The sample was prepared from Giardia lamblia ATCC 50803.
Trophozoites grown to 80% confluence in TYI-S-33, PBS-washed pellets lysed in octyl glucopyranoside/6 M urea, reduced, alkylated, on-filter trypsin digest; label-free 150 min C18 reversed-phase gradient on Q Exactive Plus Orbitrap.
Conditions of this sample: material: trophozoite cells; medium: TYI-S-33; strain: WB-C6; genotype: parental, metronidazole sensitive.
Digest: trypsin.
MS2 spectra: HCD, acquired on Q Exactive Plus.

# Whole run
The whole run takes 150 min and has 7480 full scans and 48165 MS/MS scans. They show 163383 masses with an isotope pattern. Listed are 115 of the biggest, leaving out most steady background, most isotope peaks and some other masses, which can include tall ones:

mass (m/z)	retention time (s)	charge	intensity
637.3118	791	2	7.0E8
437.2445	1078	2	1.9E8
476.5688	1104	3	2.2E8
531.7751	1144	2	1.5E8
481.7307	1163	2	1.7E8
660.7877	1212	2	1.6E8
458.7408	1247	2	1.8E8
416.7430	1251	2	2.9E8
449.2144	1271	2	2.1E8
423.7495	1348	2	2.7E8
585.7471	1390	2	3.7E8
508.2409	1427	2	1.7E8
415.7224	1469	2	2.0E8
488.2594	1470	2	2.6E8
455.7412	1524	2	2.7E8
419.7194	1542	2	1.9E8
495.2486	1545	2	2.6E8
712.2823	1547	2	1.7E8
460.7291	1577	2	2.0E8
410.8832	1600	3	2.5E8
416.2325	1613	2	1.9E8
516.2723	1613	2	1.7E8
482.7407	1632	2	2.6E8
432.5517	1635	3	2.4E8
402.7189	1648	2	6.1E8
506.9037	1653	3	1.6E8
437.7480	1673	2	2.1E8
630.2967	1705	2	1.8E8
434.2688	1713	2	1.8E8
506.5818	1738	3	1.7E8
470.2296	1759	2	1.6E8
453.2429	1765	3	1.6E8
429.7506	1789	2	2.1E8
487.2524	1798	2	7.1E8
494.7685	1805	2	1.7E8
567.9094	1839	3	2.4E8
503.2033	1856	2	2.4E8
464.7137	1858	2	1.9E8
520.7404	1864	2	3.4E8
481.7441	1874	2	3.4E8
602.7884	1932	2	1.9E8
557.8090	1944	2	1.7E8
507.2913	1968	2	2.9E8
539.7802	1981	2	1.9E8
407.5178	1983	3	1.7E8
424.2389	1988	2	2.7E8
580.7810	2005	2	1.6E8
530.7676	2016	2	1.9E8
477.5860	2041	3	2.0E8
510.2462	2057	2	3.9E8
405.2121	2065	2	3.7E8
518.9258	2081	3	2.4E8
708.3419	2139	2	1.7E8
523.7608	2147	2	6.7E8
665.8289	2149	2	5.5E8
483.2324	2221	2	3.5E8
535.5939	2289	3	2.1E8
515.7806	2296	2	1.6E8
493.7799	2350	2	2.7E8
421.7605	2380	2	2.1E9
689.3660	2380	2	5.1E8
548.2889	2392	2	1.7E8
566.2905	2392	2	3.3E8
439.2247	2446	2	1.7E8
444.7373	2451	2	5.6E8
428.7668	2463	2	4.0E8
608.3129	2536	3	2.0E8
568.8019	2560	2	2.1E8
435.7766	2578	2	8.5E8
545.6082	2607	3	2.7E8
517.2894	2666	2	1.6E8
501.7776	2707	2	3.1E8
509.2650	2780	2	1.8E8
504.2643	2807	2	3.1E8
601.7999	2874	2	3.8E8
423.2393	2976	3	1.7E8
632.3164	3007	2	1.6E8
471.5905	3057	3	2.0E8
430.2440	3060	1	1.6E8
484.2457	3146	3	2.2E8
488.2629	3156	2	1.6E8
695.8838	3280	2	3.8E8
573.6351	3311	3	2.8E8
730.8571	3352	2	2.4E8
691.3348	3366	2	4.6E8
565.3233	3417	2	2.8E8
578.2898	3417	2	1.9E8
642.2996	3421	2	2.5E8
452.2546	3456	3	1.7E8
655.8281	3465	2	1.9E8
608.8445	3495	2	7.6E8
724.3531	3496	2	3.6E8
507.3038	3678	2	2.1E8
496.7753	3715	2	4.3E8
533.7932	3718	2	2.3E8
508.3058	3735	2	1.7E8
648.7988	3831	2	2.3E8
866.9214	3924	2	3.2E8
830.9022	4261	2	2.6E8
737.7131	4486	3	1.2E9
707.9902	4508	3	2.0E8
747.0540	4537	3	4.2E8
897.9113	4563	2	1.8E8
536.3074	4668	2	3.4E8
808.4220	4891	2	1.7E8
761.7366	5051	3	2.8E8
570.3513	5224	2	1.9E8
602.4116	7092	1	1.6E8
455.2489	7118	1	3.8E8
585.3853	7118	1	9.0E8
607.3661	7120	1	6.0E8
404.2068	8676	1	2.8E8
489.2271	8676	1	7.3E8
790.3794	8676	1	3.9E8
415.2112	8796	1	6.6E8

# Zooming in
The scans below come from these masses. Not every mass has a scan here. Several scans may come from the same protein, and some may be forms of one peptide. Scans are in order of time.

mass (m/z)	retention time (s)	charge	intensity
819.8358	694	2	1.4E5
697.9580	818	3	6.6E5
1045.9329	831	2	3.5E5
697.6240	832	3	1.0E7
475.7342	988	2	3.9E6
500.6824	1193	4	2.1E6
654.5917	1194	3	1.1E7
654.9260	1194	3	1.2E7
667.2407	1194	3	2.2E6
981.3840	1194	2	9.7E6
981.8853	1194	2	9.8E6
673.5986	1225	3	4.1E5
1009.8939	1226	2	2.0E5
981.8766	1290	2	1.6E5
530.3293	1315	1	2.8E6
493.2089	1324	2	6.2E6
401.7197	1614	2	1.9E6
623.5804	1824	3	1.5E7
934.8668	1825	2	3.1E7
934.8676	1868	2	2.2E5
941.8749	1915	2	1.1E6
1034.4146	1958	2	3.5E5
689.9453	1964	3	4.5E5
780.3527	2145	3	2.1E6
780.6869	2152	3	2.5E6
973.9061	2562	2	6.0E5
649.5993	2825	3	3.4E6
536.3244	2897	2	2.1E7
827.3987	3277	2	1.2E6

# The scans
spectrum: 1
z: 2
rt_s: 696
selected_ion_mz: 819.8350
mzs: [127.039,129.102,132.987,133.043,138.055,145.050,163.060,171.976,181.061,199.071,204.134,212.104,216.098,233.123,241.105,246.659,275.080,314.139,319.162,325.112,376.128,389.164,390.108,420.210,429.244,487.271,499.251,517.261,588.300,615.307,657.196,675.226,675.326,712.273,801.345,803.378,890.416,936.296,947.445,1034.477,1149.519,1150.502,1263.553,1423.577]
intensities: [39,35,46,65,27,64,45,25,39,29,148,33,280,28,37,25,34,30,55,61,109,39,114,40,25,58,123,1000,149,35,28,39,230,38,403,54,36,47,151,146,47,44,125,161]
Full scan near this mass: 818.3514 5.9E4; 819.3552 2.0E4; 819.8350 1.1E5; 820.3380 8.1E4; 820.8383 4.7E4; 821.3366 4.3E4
Best match: SQC(cam)NDSGSQSAPTDGK
Estimated probability: 99%
Competing matches: none close
Interpreted peaks:
| m/z | ion |
|---|---|
| 204.134 | y2 |
| 319.162 | y3 |
| 420.210 | y4 |
| 517.261 | y5 |
| 588.300 | y6 |
| 675.326 | y7 |
| 890.416 | y9 |
| 947.445 | y10 |
| 1034.477 | y11 |
| 1263.553 | y13 |
| 1423.577 | y14 |
| 216.098 | b2 |
| 376.128 | b3 |
| 129.102 | y1-H2O |
| 499.251 | y5-H2O |
| 199.071 | b2-NH3 |
| 275.080 | internal C(cam)N |
| 390.108 | internal C(cam)ND |
| 133.043 | immonium C(cam) |

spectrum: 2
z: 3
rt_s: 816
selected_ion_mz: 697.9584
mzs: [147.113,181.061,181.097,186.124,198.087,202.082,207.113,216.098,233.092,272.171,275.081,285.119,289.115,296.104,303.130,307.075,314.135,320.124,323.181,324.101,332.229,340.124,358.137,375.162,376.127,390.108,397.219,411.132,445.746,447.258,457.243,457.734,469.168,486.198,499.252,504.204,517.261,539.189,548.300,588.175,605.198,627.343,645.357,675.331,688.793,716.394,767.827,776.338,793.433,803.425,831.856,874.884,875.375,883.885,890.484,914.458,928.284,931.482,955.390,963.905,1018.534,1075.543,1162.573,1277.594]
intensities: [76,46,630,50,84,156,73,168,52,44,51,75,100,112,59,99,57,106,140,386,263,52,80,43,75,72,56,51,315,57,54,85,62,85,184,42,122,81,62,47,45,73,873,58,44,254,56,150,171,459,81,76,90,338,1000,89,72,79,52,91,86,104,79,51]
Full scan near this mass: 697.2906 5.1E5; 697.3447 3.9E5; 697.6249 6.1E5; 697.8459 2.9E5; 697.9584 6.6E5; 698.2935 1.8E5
Best match: no confident match

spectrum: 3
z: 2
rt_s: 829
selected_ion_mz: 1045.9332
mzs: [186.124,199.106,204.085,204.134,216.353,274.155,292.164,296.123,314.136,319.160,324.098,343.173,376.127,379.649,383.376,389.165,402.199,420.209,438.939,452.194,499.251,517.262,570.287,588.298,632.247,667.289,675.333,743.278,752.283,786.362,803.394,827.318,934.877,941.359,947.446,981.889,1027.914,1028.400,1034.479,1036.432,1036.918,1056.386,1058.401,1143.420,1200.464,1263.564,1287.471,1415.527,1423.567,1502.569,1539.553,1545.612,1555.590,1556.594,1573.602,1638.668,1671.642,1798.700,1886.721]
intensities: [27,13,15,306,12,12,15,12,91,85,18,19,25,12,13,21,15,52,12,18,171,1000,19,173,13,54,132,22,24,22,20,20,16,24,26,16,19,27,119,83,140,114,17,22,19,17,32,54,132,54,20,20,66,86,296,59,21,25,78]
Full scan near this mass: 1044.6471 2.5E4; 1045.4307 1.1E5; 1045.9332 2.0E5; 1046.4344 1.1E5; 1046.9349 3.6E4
Best match: KYC(cam)SQC(cam)NDSGSQSAPTDGK at M+1
Estimated probability: 99%
Competing matches: none close
Interpreted peaks:
| m/z | ion |
|---|---|
| 204.134 | y2 |
| 319.160 | y3 |
| 420.209 | y4 |
| 517.262 | y5 |
| 588.298 | y6 |
| 675.333 | y7 |
| 803.394 | y8 |
| 947.446 | y10 |
| 1034.479 | y11 |
| 1263.564 | y13 |
| 1423.567 | y14 |
| 1638.668 | y16 |
| 1798.700 | y17 |
| 292.164 | b2 |
| 452.194 | b3 |
| 667.289 | b5 |
| 827.318 | b6 |
| 941.359 | b7 |
| 1056.386 | b8 |
| 1143.420 | b9 |
| 1287.471 | b11 |
| 1415.527 | b12 |
| 1502.569 | b13 |
| 1573.602 | b14 |
| 1886.721 | b17 |
| 186.124 | y2-H2O |
| 402.199 | y4-H2O |
| 499.251 | y5-H2O |
| 570.287 | y6-H2O |
| 786.362 | y8-NH3 |
| 274.155 | b2-H2O |
| 743.278 | b13-NH3++ |
| 1555.590 | b14-H2O |
| 1556.594 | b14-NH3 |
| 934.877 | b17-H2O++ |
| 1028.400 | a8 |
| 1545.612 | a14 |
| 1036.432 | precursor-H2O++ |
| 1036.918 | precursor-NH3++ |
| 199.106 | internal PT |
| 296.123 | internal PTD-H2O |
| 314.136 | internal PTD |
| 376.127 | internal C(cam)SQ |

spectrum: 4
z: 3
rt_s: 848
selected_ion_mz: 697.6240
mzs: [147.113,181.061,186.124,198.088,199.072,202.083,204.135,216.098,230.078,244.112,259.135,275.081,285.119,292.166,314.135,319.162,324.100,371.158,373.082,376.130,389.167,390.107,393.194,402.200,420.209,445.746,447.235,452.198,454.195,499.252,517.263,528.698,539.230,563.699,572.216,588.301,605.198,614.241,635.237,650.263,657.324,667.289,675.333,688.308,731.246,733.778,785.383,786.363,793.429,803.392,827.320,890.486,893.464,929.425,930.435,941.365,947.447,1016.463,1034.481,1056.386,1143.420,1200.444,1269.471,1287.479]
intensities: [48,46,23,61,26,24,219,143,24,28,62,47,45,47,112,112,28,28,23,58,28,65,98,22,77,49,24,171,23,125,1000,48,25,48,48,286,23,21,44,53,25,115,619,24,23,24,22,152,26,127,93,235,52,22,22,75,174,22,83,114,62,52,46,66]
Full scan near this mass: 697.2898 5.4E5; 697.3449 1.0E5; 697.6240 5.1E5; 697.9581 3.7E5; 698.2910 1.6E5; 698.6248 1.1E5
Best match: KYC(cam)SQC(cam)NDSGSQSAPTDGK at M+1
Estimated probability: 99%
Competing matches: none close
Interpreted peaks:
| m/z | ion |
|---|---|
| 147.113 | y1 |
| 204.135 | y2 |
| 319.162 | y3 |
| 420.209 | y4 |
| 517.263 | y5 |
| 259.135 | y5++ |
| 588.301 | y6 |
| 675.333 | y7 |
| 803.392 | y8 |
| 402.200 | y8++ |
| 947.447 | y10 |
| 1034.481 | y11 |
| 292.166 | b2 |
| 452.198 | b3 |
| 539.230 | b4 |
| 667.289 | b5 |
| 827.320 | b6 |
| 941.365 | b7 |
| 1056.386 | b8 |
| 528.698 | b8++ |
| 1143.420 | b9 |
| 572.216 | b9++ |
| 1200.444 | b10 |
| 1287.479 | b11 |
| 186.124 | y2-H2O |
| 499.252 | y5-H2O |
| 657.324 | y7-H2O |
| 785.383 | y8-H2O |
| 786.363 | y8-NH3 |
| 393.194 | y8-H2O++ |
| 1016.463 | y11-H2O |
| 650.263 | b5-NH3 |
| 563.699 | b9-NH3++ |
| 1269.471 | b11-H2O |
| 635.237 | b11-H2O++ |
| 198.088 | internal SQ-H2O |
| 202.083 | internal ND-CO |
| 216.098 | internal SQ |
| 230.078 | internal ND |
| 275.081 | internal C(cam)N |
| 314.135 | internal PTD |
| 324.100 | internal YC(cam) |
| 371.158 | internal PTDG |
| 376.130 | internal C(cam)SQ |
| 390.107 | internal C(cam)ND |

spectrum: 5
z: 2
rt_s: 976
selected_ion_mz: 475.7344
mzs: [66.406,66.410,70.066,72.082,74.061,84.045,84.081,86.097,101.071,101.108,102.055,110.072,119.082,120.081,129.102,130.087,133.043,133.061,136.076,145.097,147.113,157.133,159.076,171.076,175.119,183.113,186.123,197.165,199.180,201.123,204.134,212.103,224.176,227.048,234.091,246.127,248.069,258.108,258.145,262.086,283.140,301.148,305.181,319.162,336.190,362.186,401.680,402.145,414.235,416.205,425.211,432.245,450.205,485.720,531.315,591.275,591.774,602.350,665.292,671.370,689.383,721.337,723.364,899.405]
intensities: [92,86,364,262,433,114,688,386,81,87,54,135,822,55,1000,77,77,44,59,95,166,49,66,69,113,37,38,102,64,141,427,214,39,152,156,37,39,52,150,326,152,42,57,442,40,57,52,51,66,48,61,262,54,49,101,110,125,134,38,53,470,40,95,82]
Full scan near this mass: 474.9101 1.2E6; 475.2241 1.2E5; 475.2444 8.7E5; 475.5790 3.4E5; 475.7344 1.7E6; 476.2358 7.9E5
Best match: TC(cam)SAVIN(deam)GK
Estimated probability: 99%
Competing matches: none close
Interpreted peaks:
| m/z | ion |
|---|---|
| 147.113 | y1 |
| 204.134 | y2 |
| 319.162 | y3 |
| 432.245 | y4 |
| 531.315 | y5 |
| 602.350 | y6 |
| 689.383 | y7 |
| 425.211 | y8++ |
| 262.086 | b2 |
| 129.102 | y1-H2O |
| 130.087 | y1-NH3 |
| 186.123 | y2-H2O |
| 301.148 | y3-H2O |
| 414.235 | y4-H2O |
| 671.370 | y7-H2O |
| 336.190 | y7-H2O++ |
| 416.205 | y8-H2O++ |
| 402.145 | b4-H2O |
| 74.061 | a1 |
| 234.091 | a2 |
| 258.145 | internal SAV |
| 72.082 | immonium V |
| 84.081 | immonium K-NH3 |
| 86.097 | immonium L/I |
| 101.108 | immonium K |
| 133.043 | immonium C(cam) |

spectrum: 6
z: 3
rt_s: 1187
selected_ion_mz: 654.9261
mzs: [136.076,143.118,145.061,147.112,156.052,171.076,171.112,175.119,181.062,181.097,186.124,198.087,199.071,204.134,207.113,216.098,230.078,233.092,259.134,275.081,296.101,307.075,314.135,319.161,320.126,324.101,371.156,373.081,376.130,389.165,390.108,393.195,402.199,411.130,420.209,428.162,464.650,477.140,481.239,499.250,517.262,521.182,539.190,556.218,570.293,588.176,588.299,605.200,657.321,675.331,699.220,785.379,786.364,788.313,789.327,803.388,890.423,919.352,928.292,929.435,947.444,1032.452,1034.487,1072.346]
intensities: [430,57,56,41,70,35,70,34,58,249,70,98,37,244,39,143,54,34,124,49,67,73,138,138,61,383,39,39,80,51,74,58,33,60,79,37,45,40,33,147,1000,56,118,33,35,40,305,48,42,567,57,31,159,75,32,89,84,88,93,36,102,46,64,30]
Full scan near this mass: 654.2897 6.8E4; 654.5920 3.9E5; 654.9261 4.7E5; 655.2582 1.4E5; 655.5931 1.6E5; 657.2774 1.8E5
Best match: YC(cam)SQC(cam)NDSGSQSAPTDGK at M+1
Estimated probability: 99%
Competing matches: none close
Interpreted peaks:
| m/z | ion |
|---|---|
| 147.112 | y1 |
| 204.134 | y2 |
| 319.161 | y3 |
| 420.209 | y4 |
| 517.262 | y5 |
| 259.134 | y5++ |
| 588.299 | y6 |
| 675.331 | y7 |
| 803.388 | y8 |
| 402.199 | y8++ |
| 890.423 | y9 |
| 947.444 | y10 |
| 324.101 | b2 |
| 411.130 | b3 |
| 539.190 | b4 |
| 699.220 | b5 |
| 928.292 | b7 |
| 1072.346 | b9 |
| 186.124 | y2-H2O |
| 499.250 | y5-H2O |
| 570.293 | y6-H2O |
| 657.321 | y7-H2O |
| 785.379 | y8-H2O |
| 786.364 | y8-NH3 |
| 393.195 | y8-H2O++ |
| 929.435 | y10-H2O |
| 521.182 | b4-H2O |
| 145.061 | internal SG |
| 198.087 | internal SQ-H2O |
| 216.098 | internal SQ |
| 230.078 | internal ND |
| 275.081 | internal C(cam)N |
| 314.135 | internal PTD |
| 371.156 | internal PTDG |
| 376.130 | internal C(cam)SQ |
| 390.108 | internal C(cam)ND |
| 477.140 | internal C(cam)NDS |
| 136.076 | immonium Y |

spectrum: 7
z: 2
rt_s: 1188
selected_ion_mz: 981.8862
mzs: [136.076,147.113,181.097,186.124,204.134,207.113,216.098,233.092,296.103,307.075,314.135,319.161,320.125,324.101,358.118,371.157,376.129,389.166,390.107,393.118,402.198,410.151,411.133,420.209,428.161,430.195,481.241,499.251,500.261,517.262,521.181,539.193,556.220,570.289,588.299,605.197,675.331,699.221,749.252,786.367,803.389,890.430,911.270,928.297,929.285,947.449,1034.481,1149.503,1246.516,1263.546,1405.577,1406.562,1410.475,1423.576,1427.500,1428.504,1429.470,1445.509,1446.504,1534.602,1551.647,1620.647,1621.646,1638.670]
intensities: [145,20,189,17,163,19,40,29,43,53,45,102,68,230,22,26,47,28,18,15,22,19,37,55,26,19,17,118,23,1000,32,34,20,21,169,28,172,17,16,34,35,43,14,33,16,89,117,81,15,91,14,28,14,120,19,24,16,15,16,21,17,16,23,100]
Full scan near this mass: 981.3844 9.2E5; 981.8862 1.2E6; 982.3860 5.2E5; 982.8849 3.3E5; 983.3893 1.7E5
Best match: YC(cam)SQC(cam)NDSGSQSAPTDGK at M+1
Estimated probability: 99%
Competing matches: none close
Interpreted peaks:
| m/z | ion |
|---|---|
| 147.113 | y1 |
| 204.134 | y2 |
| 319.161 | y3 |
| 420.209 | y4 |
| 517.262 | y5 |
| 588.299 | y6 |
| 675.331 | y7 |
| 803.389 | y8 |
| 890.430 | y9 |
| 947.449 | y10 |
| 1034.481 | y11 |
| 1149.503 | y12 |
| 1263.546 | y13 |
| 1423.576 | y14 |
| 1551.647 | y15 |
| 1638.670 | y16 |
| 324.101 | b2 |
| 411.133 | b3 |
| 539.193 | b4 |
| 699.221 | b5 |
| 928.297 | b7 |
| 1445.509 | b13 |
| 186.124 | y2-H2O |
| 402.198 | y4-H2O |
| 499.251 | y5-H2O |
| 570.289 | y6-H2O |
| 786.367 | y8-NH3 |
| 1246.516 | y13-NH3 |
| 1405.577 | y14-H2O |
| 1406.562 | y14-NH3 |
| 1534.602 | y15-NH3 |
| 1620.647 | y16-H2O |
| 1621.646 | y16-NH3 |
| 521.181 | b4-H2O |
| 911.270 | b7-NH3 |
| 1427.500 | b13-H2O |
| 296.103 | a2 |
| 216.098 | internal SQ |
| 314.135 | internal PTD |
| 358.118 | internal C(cam)SQ-H2O |
| 371.157 | internal PTDG |
| 376.129 | internal C(cam)SQ |
| 390.107 | internal C(cam)ND |
| 136.076 | immonium Y |
| 1428.504 | b13-H2O M+1 |
| 1446.504 | b13 M+1 |

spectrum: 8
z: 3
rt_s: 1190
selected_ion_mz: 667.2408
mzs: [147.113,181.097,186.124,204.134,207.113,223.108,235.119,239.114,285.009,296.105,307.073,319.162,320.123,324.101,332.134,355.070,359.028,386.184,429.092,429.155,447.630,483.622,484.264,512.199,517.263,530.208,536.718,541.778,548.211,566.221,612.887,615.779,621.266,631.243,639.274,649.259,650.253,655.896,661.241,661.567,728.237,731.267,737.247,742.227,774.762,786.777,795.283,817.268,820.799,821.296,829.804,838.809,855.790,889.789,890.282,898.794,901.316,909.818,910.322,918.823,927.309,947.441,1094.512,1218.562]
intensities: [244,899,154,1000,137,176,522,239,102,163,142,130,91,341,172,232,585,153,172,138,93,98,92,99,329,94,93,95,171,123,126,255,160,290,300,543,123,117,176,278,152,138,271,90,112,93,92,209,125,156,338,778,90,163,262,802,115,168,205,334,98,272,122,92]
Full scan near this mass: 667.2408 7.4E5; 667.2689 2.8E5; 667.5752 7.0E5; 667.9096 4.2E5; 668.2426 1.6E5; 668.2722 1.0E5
Relative to scan 1, this peptide measures about 361.05 Da heavier. Shared peaks include that scan's y2, y3, y5 and y10.
Best match: YC(cam)SQC(cam)NDSGSQSAPTDGK, carrying a calcium ion in place of two protons (+37.947 Da) at an undetermined site
Estimated probability: 90%
Competing matches: none close
Interpreted peaks:
| m/z | ion |
|---|---|
| 147.113 | y1 |
| 204.134 | y2 |
| 319.162 | y3 |
| 517.263 | y5 |
| 947.441 | y10 |
| 731.267 | y14++ |
| 838.809 | y16++ |
| 918.823 | y17++ |
| 612.887 | y17+++ |
| 324.101 | b2 |
| 186.124 | y2-H2O |
| 786.777 | y15-NH3++ |
| 829.804 | y16-H2O++ |
| 909.818 | y17-H2O++ |
| 296.105 | a2 |
| 661.241 | precursor-H2O+++ |
| 661.567 | precursor-NH3+++ |
| 910.322 | y17-H2O++ M+1 |

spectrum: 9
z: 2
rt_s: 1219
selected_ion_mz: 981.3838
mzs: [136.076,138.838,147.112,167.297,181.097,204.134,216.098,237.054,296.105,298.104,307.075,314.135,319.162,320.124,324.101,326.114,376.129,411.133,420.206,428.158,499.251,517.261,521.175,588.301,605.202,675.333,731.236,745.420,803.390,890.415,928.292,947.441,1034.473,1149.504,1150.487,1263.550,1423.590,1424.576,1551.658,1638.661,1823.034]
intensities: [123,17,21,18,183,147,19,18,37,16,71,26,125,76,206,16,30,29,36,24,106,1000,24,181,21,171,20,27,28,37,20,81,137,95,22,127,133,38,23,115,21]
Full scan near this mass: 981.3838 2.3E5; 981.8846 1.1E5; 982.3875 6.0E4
Compared with scan 8, the neutral mass is about 37.95 Da lighter. Recurring here: scan 8's b2, y1, y2, y3, y5 and y10.
Best match: YC(cam)SQC(cam)NDSGSQSAPTDGK
Estimated probability: 99%
Competing matches: none close
Interpreted peaks:
| m/z | ion |
|---|---|
| 147.112 | y1 |
| 204.134 | y2 |
| 319.162 | y3 |
| 420.206 | y4 |
| 517.261 | y5 |
| 588.301 | y6 |
| 675.333 | y7 |
| 803.390 | y8 |
| 890.415 | y9 |
| 947.441 | y10 |
| 1034.473 | y11 |
| 1149.504 | y12 |
| 1263.550 | y13 |
| 1423.590 | y14 |
| 1638.661 | y16 |
| 324.101 | b2 |
| 411.133 | b3 |
| 928.292 | b7 |
| 499.251 | y5-H2O |
| 521.175 | b4-H2O |
| 296.105 | a2 |
| 216.098 | internal SQ |
| 314.135 | internal PTD |
| 376.129 | internal C(cam)SQ |
| 136.076 | immonium Y |

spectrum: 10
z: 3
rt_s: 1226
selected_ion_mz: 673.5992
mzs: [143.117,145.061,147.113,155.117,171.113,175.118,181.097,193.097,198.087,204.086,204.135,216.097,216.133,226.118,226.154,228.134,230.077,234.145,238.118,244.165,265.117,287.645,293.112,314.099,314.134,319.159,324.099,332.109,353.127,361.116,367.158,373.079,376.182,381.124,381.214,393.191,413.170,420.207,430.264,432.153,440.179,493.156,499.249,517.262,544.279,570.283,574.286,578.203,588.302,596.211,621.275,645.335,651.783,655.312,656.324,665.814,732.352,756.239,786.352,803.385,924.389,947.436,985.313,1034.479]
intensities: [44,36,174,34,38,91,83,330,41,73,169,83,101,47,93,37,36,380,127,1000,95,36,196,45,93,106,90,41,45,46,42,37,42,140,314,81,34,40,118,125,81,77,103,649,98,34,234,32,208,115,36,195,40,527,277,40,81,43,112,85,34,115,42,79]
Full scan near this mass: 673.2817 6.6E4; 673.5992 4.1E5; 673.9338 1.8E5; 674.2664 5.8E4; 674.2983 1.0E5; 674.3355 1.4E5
Relative to scan 9, the neutral mass is about 57.02 Da heavier. Recurring here: scan 9's y2, y3, y4, y5, y6, y8, y10 and y11. Shifted by that mass: that scan's b2 to 381.124, b7 to 985.313.
Best match: (cam)-YC(cam)SQC(cam)NDSGSQSAPTDGK
Estimated probability: 70%
Competing matches: something unlisted, 30%
Interpreted peaks:
| m/z | ion |
|---|---|
| 147.113 | y1 |
| 204.135 | y2 |
| 319.159 | y3 |
| 420.207 | y4 |
| 517.262 | y5 |
| 588.302 | y6 |
| 803.385 | y8 |
| 947.436 | y10 |
| 1034.479 | y11 |
| 381.124 | b2 |
| 596.211 | b4 |
| 756.239 | b5 |
| 985.313 | b7 |
| 499.249 | y5-H2O |
| 570.283 | y6-H2O |
| 786.352 | y8-NH3 |
| 393.191 | y8-H2O++ |
| 578.203 | b4-H2O |
| 193.097 | a1 |
| 353.127 | a2 |
| 314.134 | internal PTD |

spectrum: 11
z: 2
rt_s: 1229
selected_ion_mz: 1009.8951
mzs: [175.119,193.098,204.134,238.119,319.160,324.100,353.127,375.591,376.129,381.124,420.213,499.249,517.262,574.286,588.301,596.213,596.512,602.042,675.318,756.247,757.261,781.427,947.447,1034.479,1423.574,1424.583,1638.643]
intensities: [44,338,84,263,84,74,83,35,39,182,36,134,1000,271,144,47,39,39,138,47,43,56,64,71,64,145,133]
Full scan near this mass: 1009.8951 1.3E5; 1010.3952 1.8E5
Relative to scan 9, this peptide measures about 57.02 Da heavier. Shared peaks include that scan's y4, y5, y6, y7, y10, y11, y14 and y16. Shifted by that mass: scan 9's b2 to 381.124.
Best match: (cam)-YC(cam)SQC(cam)NDSGSQSAPTDGK
Estimated probability: 85%
Competing matches: something unlisted, 15%
Interpreted peaks:
| m/z | ion |
|---|---|
| 204.134 | y2 |
| 319.160 | y3 |
| 420.213 | y4 |
| 517.262 | y5 |
| 588.301 | y6 |
| 675.318 | y7 |
| 947.447 | y10 |
| 1034.479 | y11 |
| 1423.574 | y14 |
| 1638.643 | y16 |
| 381.124 | b2 |
| 596.213 | b4 |
| 756.247 | b5 |
| 499.249 | y5-H2O |
| 193.098 | a1 |
| 353.127 | a2 |
| 376.129 | internal C(cam)SQ |

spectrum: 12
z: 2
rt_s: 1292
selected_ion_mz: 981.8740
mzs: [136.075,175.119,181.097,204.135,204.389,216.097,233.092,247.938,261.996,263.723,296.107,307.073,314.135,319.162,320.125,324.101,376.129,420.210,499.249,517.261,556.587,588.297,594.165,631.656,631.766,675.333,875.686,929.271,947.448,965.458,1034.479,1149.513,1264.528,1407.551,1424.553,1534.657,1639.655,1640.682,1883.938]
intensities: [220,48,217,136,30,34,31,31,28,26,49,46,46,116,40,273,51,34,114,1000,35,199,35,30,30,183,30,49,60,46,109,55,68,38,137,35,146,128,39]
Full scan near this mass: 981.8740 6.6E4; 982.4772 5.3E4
Relative to scan 9, the neutral mass is about 0.98 Da heavier. The peaks in common include scan 9's y3, y4, y5, y6, y7, y10, y11 and y12. Moved by the same mass: scan 9's b7 to 929.271, y13 to 1264.528, y14 to 1424.553, y16 to 1639.655.
Best match: YC(cam)SQC(cam)N(deam)DSGSQSAPTDGK
Estimated probability: 99%
Competing matches: none close
Interpreted peaks:
| m/z | ion |
|---|---|
| 204.135 | y2 |
| 319.162 | y3 |
| 420.210 | y4 |
| 517.261 | y5 |
| 588.297 | y6 |
| 675.333 | y7 |
| 947.448 | y10 |
| 1034.479 | y11 |
| 1149.513 | y12 |
| 1264.528 | y13 |
| 1424.553 | y14 |
| 1639.655 | y16 |
| 324.101 | b2 |
| 929.271 | b7 |
| 499.249 | y5-H2O |
| 1407.551 | y14-NH3 |
| 296.107 | a2 |
| 216.097 | internal SQ |
| 314.135 | internal PTD |
| 376.129 | internal C(cam)SQ |
| 136.075 | immonium Y |

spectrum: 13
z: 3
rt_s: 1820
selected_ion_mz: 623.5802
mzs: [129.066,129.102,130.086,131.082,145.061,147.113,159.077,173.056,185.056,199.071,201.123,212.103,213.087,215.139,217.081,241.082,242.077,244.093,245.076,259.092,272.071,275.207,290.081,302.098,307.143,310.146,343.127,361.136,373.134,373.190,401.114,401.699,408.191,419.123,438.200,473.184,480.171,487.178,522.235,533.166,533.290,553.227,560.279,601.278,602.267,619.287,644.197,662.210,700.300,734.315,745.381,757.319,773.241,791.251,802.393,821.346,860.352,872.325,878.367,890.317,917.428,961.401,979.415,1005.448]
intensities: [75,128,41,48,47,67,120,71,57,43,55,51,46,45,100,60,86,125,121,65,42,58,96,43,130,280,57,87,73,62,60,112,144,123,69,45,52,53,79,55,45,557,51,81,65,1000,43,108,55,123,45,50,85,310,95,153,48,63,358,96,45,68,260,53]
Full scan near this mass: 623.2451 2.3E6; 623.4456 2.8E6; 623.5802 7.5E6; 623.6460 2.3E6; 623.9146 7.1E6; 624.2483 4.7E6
Best match: AGDEC(cam)EEVTGSDPNTC(cam)K
Estimated probability: 99%
Competing matches: none close
Interpreted peaks:
| m/z | ion |
|---|---|
| 147.113 | y1 |
| 307.143 | y2 |
| 408.191 | y3 |
| 522.235 | y4 |
| 619.287 | y5 |
| 310.146 | y5++ |
| 734.315 | y6 |
| 821.346 | y7 |
| 878.367 | y8 |
| 979.415 | y9 |
| 129.066 | b2 |
| 244.093 | b3 |
| 373.134 | b4 |
| 533.166 | b5 |
| 662.210 | b6 |
| 791.251 | b7 |
| 890.317 | b8 |
| 129.102 | y1-H2O |
| 130.086 | y1-NH3 |
| 601.278 | y5-H2O |
| 602.267 | y5-NH3 |
| 860.352 | y8-H2O |
| 961.401 | y9-H2O |
| 644.197 | b6-H2O |
| 773.241 | b7-H2O |
| 131.082 | internal TG-CO |
| 145.061 | internal GS |
| 159.077 | internal TG |
| 173.056 | internal GD |
| 201.123 | internal VT |
| 212.103 | internal PN |
| 213.087 | internal DP |
| 217.081 | internal DE-CO |
| 241.082 | internal EE-H2O |
| 245.076 | internal DE |
| 259.092 | internal EE |
| 272.071 | internal EC(cam)-H2O |
| 290.081 | internal EC(cam) |
| 302.098 | internal GDE |
| 361.136 | internal TGSD |
| 401.114 | internal EC(cam)E-H2O |
| 419.123 | internal EC(cam)E |
| 473.184 | internal PNTC(cam) |

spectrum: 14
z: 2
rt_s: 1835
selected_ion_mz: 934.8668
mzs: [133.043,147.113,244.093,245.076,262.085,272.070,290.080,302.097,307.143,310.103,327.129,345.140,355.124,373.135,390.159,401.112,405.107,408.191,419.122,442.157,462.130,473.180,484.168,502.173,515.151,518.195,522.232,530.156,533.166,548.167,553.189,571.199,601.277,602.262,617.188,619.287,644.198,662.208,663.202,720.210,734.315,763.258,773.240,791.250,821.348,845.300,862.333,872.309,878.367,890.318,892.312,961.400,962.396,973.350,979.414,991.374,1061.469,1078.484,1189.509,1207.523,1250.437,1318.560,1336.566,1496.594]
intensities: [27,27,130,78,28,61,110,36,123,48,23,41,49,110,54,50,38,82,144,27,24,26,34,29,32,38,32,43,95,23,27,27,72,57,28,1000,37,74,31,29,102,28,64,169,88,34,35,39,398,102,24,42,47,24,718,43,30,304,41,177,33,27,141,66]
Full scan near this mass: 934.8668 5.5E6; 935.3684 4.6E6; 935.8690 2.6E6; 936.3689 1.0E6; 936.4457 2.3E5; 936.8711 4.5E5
The same neutral mass as scan 13, at another charge and at about the same time. Recurring here: that scan's y2, y3, y4, y5, y6, y7, y8 and y9.
Best match: AGDEC(cam)EEVTGSDPNTC(cam)K
Estimated probability: 99%
Competing matches: none close
Interpreted peaks:
| m/z | ion |
|---|---|
| 147.113 | y1 |
| 307.143 | y2 |
| 408.191 | y3 |
| 522.232 | y4 |
| 619.287 | y5 |
| 734.315 | y6 |
| 821.348 | y7 |
| 878.367 | y8 |
| 979.414 | y9 |
| 1078.484 | y10 |
| 1207.523 | y11 |
| 1336.566 | y12 |
| 1496.594 | y13 |
| 244.093 | b3 |
| 373.135 | b4 |
| 533.166 | b5 |
| 662.208 | b6 |
| 791.250 | b7 |
| 890.318 | b8 |
| 991.374 | b9 |
| 1250.437 | b12 |
| 601.277 | y5-H2O |
| 602.262 | y5-NH3 |
| 961.400 | y9-H2O |
| 962.396 | y9-NH3 |
| 1189.509 | y11-H2O |
| 1318.560 | y12-H2O |
| 355.124 | b4-H2O |
| 515.151 | b5-H2O |
| 644.198 | b6-H2O |
| 773.240 | b7-H2O |
| 872.309 | b8-H2O |
| 973.350 | b9-H2O |
| 345.140 | a4 |
| 763.258 | a7 |
| 245.076 | internal DE |
| 262.085 | internal TC(cam) |
| 272.070 | internal EC(cam)-H2O |
| 290.080 | internal EC(cam) |
| 302.097 | internal GDE |
| 327.129 | internal DPN |
| 401.112 | internal EC(cam)E-H2O |
| 405.107 | internal DEC(cam) |
| 419.122 | internal EC(cam)E |
| 462.130 | internal GDEC(cam) |
| 473.180 | internal PNTC(cam) |
| 548.167 | internal EC(cam)EE |
| 133.043 | immonium C(cam) |

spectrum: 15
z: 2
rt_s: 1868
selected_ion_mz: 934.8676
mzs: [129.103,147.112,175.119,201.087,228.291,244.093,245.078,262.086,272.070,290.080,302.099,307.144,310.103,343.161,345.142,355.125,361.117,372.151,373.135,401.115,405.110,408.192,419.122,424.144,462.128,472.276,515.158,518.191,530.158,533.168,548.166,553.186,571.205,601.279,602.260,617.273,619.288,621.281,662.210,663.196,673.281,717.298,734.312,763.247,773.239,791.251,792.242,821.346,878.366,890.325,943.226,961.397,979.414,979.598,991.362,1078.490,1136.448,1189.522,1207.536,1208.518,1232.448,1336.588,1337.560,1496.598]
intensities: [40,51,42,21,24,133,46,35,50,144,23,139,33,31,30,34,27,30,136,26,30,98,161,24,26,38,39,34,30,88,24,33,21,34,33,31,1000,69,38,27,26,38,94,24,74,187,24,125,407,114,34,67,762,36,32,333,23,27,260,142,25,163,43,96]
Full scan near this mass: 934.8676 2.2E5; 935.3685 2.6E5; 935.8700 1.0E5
The same precursor as scan 14. The peaks in common include that scan's y6, y7, y8, y9, y10, y11, y12 and y13.
Best match: AGDEC(cam)EEVTGSDPNTC(cam)K
Estimated probability: 99%
Competing matches: none close
Interpreted peaks:
| m/z | ion |
|---|---|
| 147.112 | y1 |
| 307.144 | y2 |
| 408.192 | y3 |
| 619.288 | y5 |
| 734.312 | y6 |
| 821.346 | y7 |
| 878.366 | y8 |
| 979.414 | y9 |
| 1078.490 | y10 |
| 1207.536 | y11 |
| 1336.588 | y12 |
| 1496.598 | y13 |
| 244.093 | b3 |
| 373.135 | b4 |
| 533.168 | b5 |
| 662.210 | b6 |
| 791.251 | b7 |
| 890.325 | b8 |
| 991.362 | b9 |
| 129.103 | y1-H2O |
| 601.279 | y5-H2O |
| 602.260 | y5-NH3 |
| 717.298 | y6-NH3 |
| 961.397 | y9-H2O |
| 1189.522 | y11-H2O |
| 355.125 | b4-H2O |
| 515.158 | b5-H2O |
| 773.239 | b7-H2O |
| 1232.448 | b12-H2O |
| 345.142 | a4 |
| 245.078 | internal DE |
| 262.086 | internal TC(cam) |
| 272.070 | internal EC(cam)-H2O |
| 290.080 | internal EC(cam) |
| 302.099 | internal GDE |
| 401.115 | internal EC(cam)E-H2O |
| 405.110 | internal DEC(cam) |
| 419.122 | internal EC(cam)E |
| 462.128 | internal GDEC(cam) |
| 518.191 | internal C(cam)EEV |
| 548.166 | internal EC(cam)EE |

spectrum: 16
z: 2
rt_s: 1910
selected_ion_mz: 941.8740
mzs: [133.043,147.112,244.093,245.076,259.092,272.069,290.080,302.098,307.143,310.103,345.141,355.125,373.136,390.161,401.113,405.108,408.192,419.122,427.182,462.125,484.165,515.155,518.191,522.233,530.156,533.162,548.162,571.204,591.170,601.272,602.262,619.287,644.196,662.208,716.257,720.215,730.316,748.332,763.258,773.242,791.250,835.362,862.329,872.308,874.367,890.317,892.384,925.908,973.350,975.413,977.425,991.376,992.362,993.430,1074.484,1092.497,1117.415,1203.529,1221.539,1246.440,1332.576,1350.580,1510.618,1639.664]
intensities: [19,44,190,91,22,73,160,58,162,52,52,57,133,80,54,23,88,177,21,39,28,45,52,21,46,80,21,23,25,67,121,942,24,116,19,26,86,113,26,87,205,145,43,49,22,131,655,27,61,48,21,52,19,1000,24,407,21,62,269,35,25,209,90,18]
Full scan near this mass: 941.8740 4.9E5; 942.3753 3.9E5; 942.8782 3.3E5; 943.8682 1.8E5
Best match: AGDEC(cam)EEVTGSEPNTC(cam)K
Estimated probability: 99%
Competing matches: none close
Interpreted peaks:
| m/z | ion |
|---|---|
| 147.112 | y1 |
| 307.143 | y2 |
| 408.192 | y3 |
| 522.233 | y4 |
| 619.287 | y5 |
| 748.332 | y6 |
| 835.362 | y7 |
| 892.384 | y8 |
| 993.430 | y9 |
| 1092.497 | y10 |
| 1221.539 | y11 |
| 1350.580 | y12 |
| 1510.618 | y13 |
| 1639.664 | y14 |
| 244.093 | b3 |
| 373.136 | b4 |
| 533.162 | b5 |
| 662.208 | b6 |
| 791.250 | b7 |
| 890.317 | b8 |
| 991.376 | b9 |
| 601.272 | y5-H2O |
| 602.262 | y5-NH3 |
| 730.316 | y6-H2O |
| 874.367 | y8-H2O |
| 975.413 | y9-H2O |
| 1074.484 | y10-H2O |
| 1203.529 | y11-H2O |
| 1332.576 | y12-H2O |
| 355.125 | b4-H2O |
| 515.155 | b5-H2O |
| 644.196 | b6-H2O |
| 773.242 | b7-H2O |
| 872.308 | b8-H2O |
| 973.350 | b9-H2O |
| 1117.415 | b11-H2O |
| 1246.440 | b12-H2O |
| 345.141 | a4 |
| 763.258 | a7 |
| 862.329 | a8 |
| 245.076 | internal DE |
| 259.092 | internal EE |
| 272.069 | internal EC(cam)-H2O |
| 290.080 | internal EC(cam) |
| 302.098 | internal GDE |
| 401.113 | internal EC(cam)E-H2O |
| 405.108 | internal DEC(cam) |
| 419.122 | internal EC(cam)E |
| 518.191 | internal C(cam)EEV |
| 548.162 | internal EC(cam)EE |
| 133.043 | immonium C(cam) |

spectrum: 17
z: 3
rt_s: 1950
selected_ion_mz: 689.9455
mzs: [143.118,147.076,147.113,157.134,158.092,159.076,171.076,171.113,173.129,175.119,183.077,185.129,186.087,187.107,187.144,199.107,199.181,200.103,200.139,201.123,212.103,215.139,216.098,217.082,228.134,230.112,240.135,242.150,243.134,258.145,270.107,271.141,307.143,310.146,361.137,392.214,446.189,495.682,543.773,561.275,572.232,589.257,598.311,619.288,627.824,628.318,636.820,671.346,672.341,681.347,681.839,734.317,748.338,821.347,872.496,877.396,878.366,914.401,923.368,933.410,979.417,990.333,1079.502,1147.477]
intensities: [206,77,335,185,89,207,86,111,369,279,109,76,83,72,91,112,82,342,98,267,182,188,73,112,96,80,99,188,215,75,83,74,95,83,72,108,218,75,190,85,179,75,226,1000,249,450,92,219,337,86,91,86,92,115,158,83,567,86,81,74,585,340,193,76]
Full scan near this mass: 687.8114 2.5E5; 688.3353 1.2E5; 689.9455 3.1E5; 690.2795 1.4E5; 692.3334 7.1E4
Compared with scan 15, this peptide measures about 199.09 Da heavier. The peaks in common include that scan's y1, y2, y5, y6, y7, y8 and y9. Moved by the same mass: scan 15's b4 to 572.232 (b6 here).
Best match: AQAGDEC(cam)EEVTGSDPNTC(cam)K
Estimated probability: 99%
Competing matches: none close
Interpreted peaks:
| m/z | ion |
|---|---|
| 147.113 | y1 |
| 307.143 | y2 |
| 619.288 | y5 |
| 310.146 | y5++ |
| 734.317 | y6 |
| 821.347 | y7 |
| 878.366 | y8 |
| 979.417 | y9 |
| 200.103 | b2 |
| 271.141 | b3 |
| 572.232 | b6 |
| 183.077 | b2-NH3 |
| 240.135 | internal VTG-H2O |
| 258.145 | internal VTG |
| 361.137 | internal TGSD |

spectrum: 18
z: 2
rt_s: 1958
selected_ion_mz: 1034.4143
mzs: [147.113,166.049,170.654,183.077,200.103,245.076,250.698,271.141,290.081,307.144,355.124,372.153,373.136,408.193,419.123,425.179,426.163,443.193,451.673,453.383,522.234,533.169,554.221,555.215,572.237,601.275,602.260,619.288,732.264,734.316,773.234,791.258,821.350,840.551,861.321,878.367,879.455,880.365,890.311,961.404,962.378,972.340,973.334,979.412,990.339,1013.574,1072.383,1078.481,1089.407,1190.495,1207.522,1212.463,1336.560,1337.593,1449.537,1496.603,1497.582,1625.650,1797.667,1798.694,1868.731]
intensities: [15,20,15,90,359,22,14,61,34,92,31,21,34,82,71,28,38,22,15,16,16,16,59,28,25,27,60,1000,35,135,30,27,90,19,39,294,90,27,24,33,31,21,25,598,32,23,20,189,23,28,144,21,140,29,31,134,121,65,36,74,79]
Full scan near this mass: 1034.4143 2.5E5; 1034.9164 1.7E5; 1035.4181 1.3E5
Same neutral mass as scan 17, in a different charge state and at about the same time. The peaks in common include scan 17's b6, y1, y2, y5, y6, y7, y8 and y9.
Best match: AQAGDEC(cam)EEVTGSDPNTC(cam)K
Estimated probability: 99%
Competing matches: none close
Interpreted peaks:
| m/z | ion |
|---|---|
| 147.113 | y1 |
| 307.144 | y2 |
| 408.193 | y3 |
| 522.234 | y4 |
| 619.288 | y5 |
| 734.316 | y6 |
| 821.350 | y7 |
| 878.367 | y8 |
| 979.412 | y9 |
| 1078.481 | y10 |
| 1207.522 | y11 |
| 1336.560 | y12 |
| 1496.603 | y13 |
| 1625.650 | y14 |
| 1797.667 | y16 |
| 1868.731 | y17 |
| 200.103 | b2 |
| 271.141 | b3 |
| 443.193 | b5 |
| 572.237 | b6 |
| 732.264 | b7 |
| 861.321 | b8 |
| 990.339 | b9 |
| 1089.407 | b10 |
| 1449.537 | b14 |
| 601.275 | y5-H2O |
| 602.260 | y5-NH3 |
| 961.404 | y9-H2O |
| 962.378 | y9-NH3 |
| 1190.495 | y11-NH3 |
| 183.077 | b2-NH3 |
| 425.179 | b5-H2O |
| 426.163 | b5-NH3 |
| 554.221 | b6-H2O |
| 555.215 | b6-NH3 |
| 972.340 | b9-H2O |
| 973.334 | b9-NH3 |
| 1072.383 | b10-NH3 |
| 245.076 | internal DE |
| 290.081 | internal EC(cam) |
| 372.153 | internal QAGD |
| 373.136 | internal AGDE |
| 419.123 | internal EC(cam)E |

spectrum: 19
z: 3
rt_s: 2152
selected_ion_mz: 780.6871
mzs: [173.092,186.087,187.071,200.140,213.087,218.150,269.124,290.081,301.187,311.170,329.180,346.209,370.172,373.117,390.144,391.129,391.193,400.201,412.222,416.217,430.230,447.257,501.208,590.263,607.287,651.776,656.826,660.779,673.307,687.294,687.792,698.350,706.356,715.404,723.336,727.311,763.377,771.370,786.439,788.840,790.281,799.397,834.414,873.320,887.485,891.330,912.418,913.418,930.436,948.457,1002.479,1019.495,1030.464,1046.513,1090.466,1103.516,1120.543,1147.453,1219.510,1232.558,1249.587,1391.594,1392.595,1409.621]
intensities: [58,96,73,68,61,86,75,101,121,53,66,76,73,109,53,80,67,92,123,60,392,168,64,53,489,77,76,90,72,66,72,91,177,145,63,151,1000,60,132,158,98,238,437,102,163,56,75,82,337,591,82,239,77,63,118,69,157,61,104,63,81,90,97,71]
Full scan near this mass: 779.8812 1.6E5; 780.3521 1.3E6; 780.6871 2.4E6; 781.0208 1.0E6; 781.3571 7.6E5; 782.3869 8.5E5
Best match: KATEPGNTMC(cam)ETANAGVC(cam)TQAK at M+1
Estimated probability: 99%
Competing matches: none close
Interpreted peaks:
| m/z | ion |
|---|---|
| 218.150 | y2 |
| 346.209 | y3 |
| 447.257 | y4 |
| 607.287 | y5 |
| 706.356 | y6 |
| 763.377 | y7 |
| 834.414 | y8 |
| 948.457 | y9 |
| 1019.495 | y10 |
| 1120.543 | y11 |
| 1249.587 | y12 |
| 1409.621 | y13 |
| 200.140 | b2 |
| 301.187 | b3 |
| 430.230 | b4 |
| 698.350 | b7 |
| 799.397 | b8 |
| 400.201 | b8++ |
| 930.436 | b9 |
| 1090.466 | b10 |
| 1219.510 | b11 |
| 660.779 | b12++ |
| 1391.594 | b13 |
| 788.840 | b15++ |
| 329.180 | y3-NH3 |
| 590.263 | y5-NH3 |
| 1103.516 | y11-NH3 |
| 1232.558 | y12-NH3 |
| 1392.595 | y13-NH3 |
| 412.222 | b4-H2O |
| 391.193 | b8-H2O++ |
| 912.418 | b9-H2O |
| 913.418 | b9-NH3 |
| 651.776 | b12-H2O++ |
| 687.294 | b13-H2O++ |
| 687.792 | b13-NH3++ |
| 173.092 | internal AT |
| 186.087 | internal AN |
| 269.124 | internal PGN |
| 290.081 | internal C(cam)E |
| 370.172 | internal PGNT |
| 373.117 | internal C(cam)ET-H2O |
| 390.144 | internal C(cam)TQ |
| 391.129 | internal C(cam)ET |

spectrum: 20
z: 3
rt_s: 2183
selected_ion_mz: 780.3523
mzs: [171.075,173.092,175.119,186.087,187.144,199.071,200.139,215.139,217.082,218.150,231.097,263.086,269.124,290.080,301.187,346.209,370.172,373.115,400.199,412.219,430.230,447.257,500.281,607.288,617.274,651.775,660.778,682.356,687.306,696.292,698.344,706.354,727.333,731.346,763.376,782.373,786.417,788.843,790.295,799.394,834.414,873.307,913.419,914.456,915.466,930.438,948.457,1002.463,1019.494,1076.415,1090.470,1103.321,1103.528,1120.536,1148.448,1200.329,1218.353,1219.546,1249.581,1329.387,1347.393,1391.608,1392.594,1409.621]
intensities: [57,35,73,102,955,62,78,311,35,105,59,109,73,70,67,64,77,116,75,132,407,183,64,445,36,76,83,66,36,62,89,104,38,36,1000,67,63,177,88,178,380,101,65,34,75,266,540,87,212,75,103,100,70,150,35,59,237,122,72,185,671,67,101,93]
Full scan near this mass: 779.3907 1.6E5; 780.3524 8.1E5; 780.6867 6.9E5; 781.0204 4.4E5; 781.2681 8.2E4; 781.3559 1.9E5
Best match: KATEPGNTMC(cam)ETANAGVC(cam)TQAK
Estimated probability: 99%
Competing matches: none close
Interpreted peaks:
| m/z | ion |
|---|---|
| 218.150 | y2 |
| 346.209 | y3 |
| 447.257 | y4 |
| 607.288 | y5 |
| 706.354 | y6 |
| 763.376 | y7 |
| 834.414 | y8 |
| 948.457 | y9 |
| 1019.494 | y10 |
| 1120.536 | y11 |
| 1249.581 | y12 |
| 1409.621 | y13 |
| 200.139 | b2 |
| 301.187 | b3 |
| 430.230 | b4 |
| 698.344 | b7 |
| 799.394 | b8 |
| 400.199 | b8++ |
| 930.438 | b9 |
| 1090.470 | b10 |
| 660.778 | b12++ |
| 1391.608 | b13 |
| 696.292 | b13++ |
| 788.843 | b15++ |
| 1002.463 | y10-NH3 |
| 1103.528 | y11-NH3 |
| 1392.594 | y13-NH3 |
| 412.219 | b4-H2O |
| 782.373 | b8-NH3 |
| 913.419 | b9-NH3 |
| 651.775 | b12-H2O++ |
| 173.092 | internal AT |
| 186.087 | internal AN |
| 231.097 | internal TE |
| 269.124 | internal PGN |
| 290.080 | internal C(cam)E |
| 370.172 | internal PGNT |

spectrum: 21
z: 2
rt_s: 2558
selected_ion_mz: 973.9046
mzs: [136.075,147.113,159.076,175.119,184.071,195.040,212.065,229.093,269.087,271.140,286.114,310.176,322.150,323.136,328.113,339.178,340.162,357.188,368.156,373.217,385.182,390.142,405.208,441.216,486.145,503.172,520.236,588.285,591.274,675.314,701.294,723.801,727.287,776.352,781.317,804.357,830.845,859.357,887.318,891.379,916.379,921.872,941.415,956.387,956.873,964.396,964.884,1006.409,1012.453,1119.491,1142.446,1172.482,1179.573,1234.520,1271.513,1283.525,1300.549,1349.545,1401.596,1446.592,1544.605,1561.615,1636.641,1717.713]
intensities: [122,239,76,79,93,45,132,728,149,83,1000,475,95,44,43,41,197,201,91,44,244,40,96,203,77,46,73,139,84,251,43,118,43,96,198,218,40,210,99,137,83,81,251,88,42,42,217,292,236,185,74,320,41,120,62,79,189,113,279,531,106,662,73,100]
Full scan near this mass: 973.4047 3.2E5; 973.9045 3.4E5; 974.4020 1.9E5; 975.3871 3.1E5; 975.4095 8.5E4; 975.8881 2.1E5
Best match: NNGVC(cam)TQC(cam)AHESFMYK at M+1
Estimated probability: 99%
Competing matches: none close
Interpreted peaks:
| m/z | ion |
|---|---|
| 147.113 | y1 |
| 310.176 | y2 |
| 441.216 | y3 |
| 588.285 | y4 |
| 675.314 | y5 |
| 804.357 | y6 |
| 941.415 | y7 |
| 1012.453 | y8 |
| 1172.482 | y9 |
| 1300.549 | y10 |
| 1401.596 | y11 |
| 701.294 | y11++ |
| 1561.615 | y12 |
| 781.317 | y12++ |
| 830.845 | y13++ |
| 1717.713 | y14 |
| 859.357 | y14++ |
| 916.379 | y15++ |
| 229.093 | b2 |
| 286.114 | b3 |
| 385.182 | b4 |
| 1142.446 | b10 |
| 1636.641 | b14 |
| 1283.525 | y10-NH3 |
| 1544.605 | y12-NH3 |
| 212.065 | b2-NH3 |
| 269.087 | b3-NH3 |
| 368.156 | b4-NH3 |
| 357.188 | a4 |
| 964.396 | precursor-H2O++ |
| 964.884 | precursor-NH3++ |
| 271.140 | internal NGV |
| 390.142 | internal C(cam)TQ |
| 136.075 | immonium Y |

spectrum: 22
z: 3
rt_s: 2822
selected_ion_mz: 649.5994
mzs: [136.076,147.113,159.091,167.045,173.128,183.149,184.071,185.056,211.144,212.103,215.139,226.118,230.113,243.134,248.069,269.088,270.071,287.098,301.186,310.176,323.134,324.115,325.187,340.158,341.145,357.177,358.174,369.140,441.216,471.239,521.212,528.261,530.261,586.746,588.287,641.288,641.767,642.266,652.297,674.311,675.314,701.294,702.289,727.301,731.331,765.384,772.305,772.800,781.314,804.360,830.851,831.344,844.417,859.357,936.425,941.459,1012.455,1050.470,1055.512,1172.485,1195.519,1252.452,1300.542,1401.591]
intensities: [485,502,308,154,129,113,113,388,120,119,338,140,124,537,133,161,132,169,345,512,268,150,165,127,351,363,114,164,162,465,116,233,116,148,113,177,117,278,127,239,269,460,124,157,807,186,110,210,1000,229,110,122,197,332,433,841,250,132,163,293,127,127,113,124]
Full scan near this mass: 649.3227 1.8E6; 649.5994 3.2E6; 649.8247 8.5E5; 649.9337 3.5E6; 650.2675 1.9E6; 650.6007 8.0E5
Best match: NN(deam)GVC(cam)TQC(cam)AHESFMYK
Estimated probability: 95%
Competing matches: none close
Interpreted peaks:
| m/z | ion |
|---|---|
| 147.113 | y1 |
| 310.176 | y2 |
| 441.216 | y3 |
| 588.287 | y4 |
| 675.314 | y5 |
| 804.360 | y6 |
| 1012.455 | y8 |
| 1172.485 | y9 |
| 586.746 | y9++ |
| 1300.542 | y10 |
| 1401.591 | y11 |
| 701.294 | y11++ |
| 781.314 | y12++ |
| 830.851 | y13++ |
| 859.357 | y14++ |
| 287.098 | b3 |
| 641.767 | y10-H2O++ |
| 642.266 | y10-NH3++ |
| 772.305 | y12-H2O++ |
| 772.800 | y12-NH3++ |
| 269.088 | b3-H2O |
| 270.071 | b3-NH3 |
| 369.140 | b4-NH3 |
| 212.103 | internal TQ-H2O |
| 230.113 | internal TQ |
| 136.076 | immonium Y |

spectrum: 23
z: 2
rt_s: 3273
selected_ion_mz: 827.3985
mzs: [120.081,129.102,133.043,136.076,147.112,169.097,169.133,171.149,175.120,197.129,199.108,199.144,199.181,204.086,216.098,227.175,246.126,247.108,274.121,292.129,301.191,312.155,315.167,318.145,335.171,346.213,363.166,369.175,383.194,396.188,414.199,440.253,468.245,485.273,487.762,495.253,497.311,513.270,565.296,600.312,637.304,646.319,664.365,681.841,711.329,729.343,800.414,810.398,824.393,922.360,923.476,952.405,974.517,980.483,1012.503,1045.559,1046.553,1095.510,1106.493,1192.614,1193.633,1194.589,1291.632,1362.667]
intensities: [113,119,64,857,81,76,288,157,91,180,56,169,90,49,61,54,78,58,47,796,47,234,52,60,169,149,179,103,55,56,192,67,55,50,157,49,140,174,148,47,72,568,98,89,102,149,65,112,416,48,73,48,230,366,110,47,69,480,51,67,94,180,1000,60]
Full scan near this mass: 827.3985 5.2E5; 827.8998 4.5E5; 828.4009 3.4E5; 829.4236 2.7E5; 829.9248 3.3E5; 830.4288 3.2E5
Best match: AGYAPVDGVC(cam)VSTTTR
Estimated probability: 99%
Competing matches: none close
Interpreted peaks:
| m/z | ion |
|---|---|
| 175.120 | y1 |
| 565.296 | y5 |
| 664.365 | y6 |
| 824.393 | y7 |
| 980.483 | y9 |
| 1095.510 | y10 |
| 1194.589 | y11 |
| 1291.632 | y12 |
| 646.319 | y12++ |
| 1362.667 | y13 |
| 681.841 | y13++ |
| 292.129 | b3 |
| 363.166 | b4 |
| 274.121 | b3-H2O |
| 335.171 | a4 |
| 169.097 | internal AP |
| 169.133 | internal PV-CO |
| 197.129 | internal PV |
| 312.155 | internal PVD |
| 369.175 | internal PVDG |
| 383.194 | internal APVD |
| 468.245 | internal PVDGV |
| 133.043 | immonium C(cam) |
| 136.076 | immonium Y |

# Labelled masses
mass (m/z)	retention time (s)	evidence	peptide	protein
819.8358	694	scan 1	SQC(cam)NDSGSQSAPTDGK	VSP (A8BBQ0)
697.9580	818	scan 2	not assigned	-
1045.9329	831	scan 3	KYC(cam)SQC(cam)NDSGSQSAPTDGK at M+1	VSP (A8BBQ0)
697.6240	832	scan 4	KYC(cam)SQC(cam)NDSGSQSAPTDGK at M+1	VSP (A8BBQ0)
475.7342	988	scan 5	TC(cam)SAVIN(deam)GK	VSP (A8BBQ0)
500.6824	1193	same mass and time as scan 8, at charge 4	YC(cam)SQC(cam)NDSGSQSAPTDGK and a calcium ion in place of two protons (+37.947 Da), position not fixed by the fragments	VSP (A8BBQ0)
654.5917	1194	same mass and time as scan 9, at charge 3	YC(cam)SQC(cam)NDSGSQSAPTDGK	VSP (A8BBQ0)
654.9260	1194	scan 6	YC(cam)SQC(cam)NDSGSQSAPTDGK at M+1	VSP (A8BBQ0)
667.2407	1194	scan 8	YC(cam)SQC(cam)NDSGSQSAPTDGK plus a calcium ion in place of two protons (+37.947 Da), site not determined	VSP (A8BBQ0)
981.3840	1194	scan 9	YC(cam)SQC(cam)NDSGSQSAPTDGK	VSP (A8BBQ0)
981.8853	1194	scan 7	YC(cam)SQC(cam)NDSGSQSAPTDGK at M+1	VSP (A8BBQ0)
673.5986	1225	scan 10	(cam)-YC(cam)SQC(cam)NDSGSQSAPTDGK (uncertain)	VSP (A8BBQ0), if the peptide is right
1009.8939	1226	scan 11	(cam)-YC(cam)SQC(cam)NDSGSQSAPTDGK	VSP (A8BBQ0)
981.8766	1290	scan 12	YC(cam)SQC(cam)N(deam)DSGSQSAPTDGK	VSP (A8BBQ0)
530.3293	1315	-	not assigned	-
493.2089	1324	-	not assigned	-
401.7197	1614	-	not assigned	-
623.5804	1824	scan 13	AGDEC(cam)EEVTGSDPNTC(cam)K	VSP (A8BBQ0)
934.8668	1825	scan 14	AGDEC(cam)EEVTGSDPNTC(cam)K	VSP (A8BBQ0)
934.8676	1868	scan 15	AGDEC(cam)EEVTGSDPNTC(cam)K	VSP (A8BBQ0)
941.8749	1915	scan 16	AGDEC(cam)EEVTGSEPNTC(cam)K	a variant or close relative of VSP (A8BBQ0)
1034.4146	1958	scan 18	AQAGDEC(cam)EEVTGSDPNTC(cam)K	VSP (A8BBQ0)
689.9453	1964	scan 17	AQAGDEC(cam)EEVTGSDPNTC(cam)K	VSP (A8BBQ0)
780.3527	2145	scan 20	KATEPGNTMC(cam)ETANAGVC(cam)TQAK	VSP (A8BBQ0)
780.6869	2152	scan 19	KATEPGNTMC(cam)ETANAGVC(cam)TQAK at M+1	VSP (A8BBQ0)
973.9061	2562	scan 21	NNGVC(cam)TQC(cam)AHESFMYK at M+1	VSP (A8BBQ0)
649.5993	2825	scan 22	NN(deam)GVC(cam)TQC(cam)AHESFMYK	VSP (A8BBQ0)
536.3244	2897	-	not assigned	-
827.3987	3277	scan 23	AGYAPVDGVC(cam)VSTTTR	a variant or close relative of VSP (A8BBQ0)

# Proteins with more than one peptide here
- Scans 1, 3, 4, 5, 6, 7, 8, 9, 11, 12, 13, 14, 15, 16, 17, 18, 19, 20, 21, 22 and 23: 10 peptides of VSP (GL50803_0041472, A8BBQ0) or of its close relatives. Scan 10 may belong here too.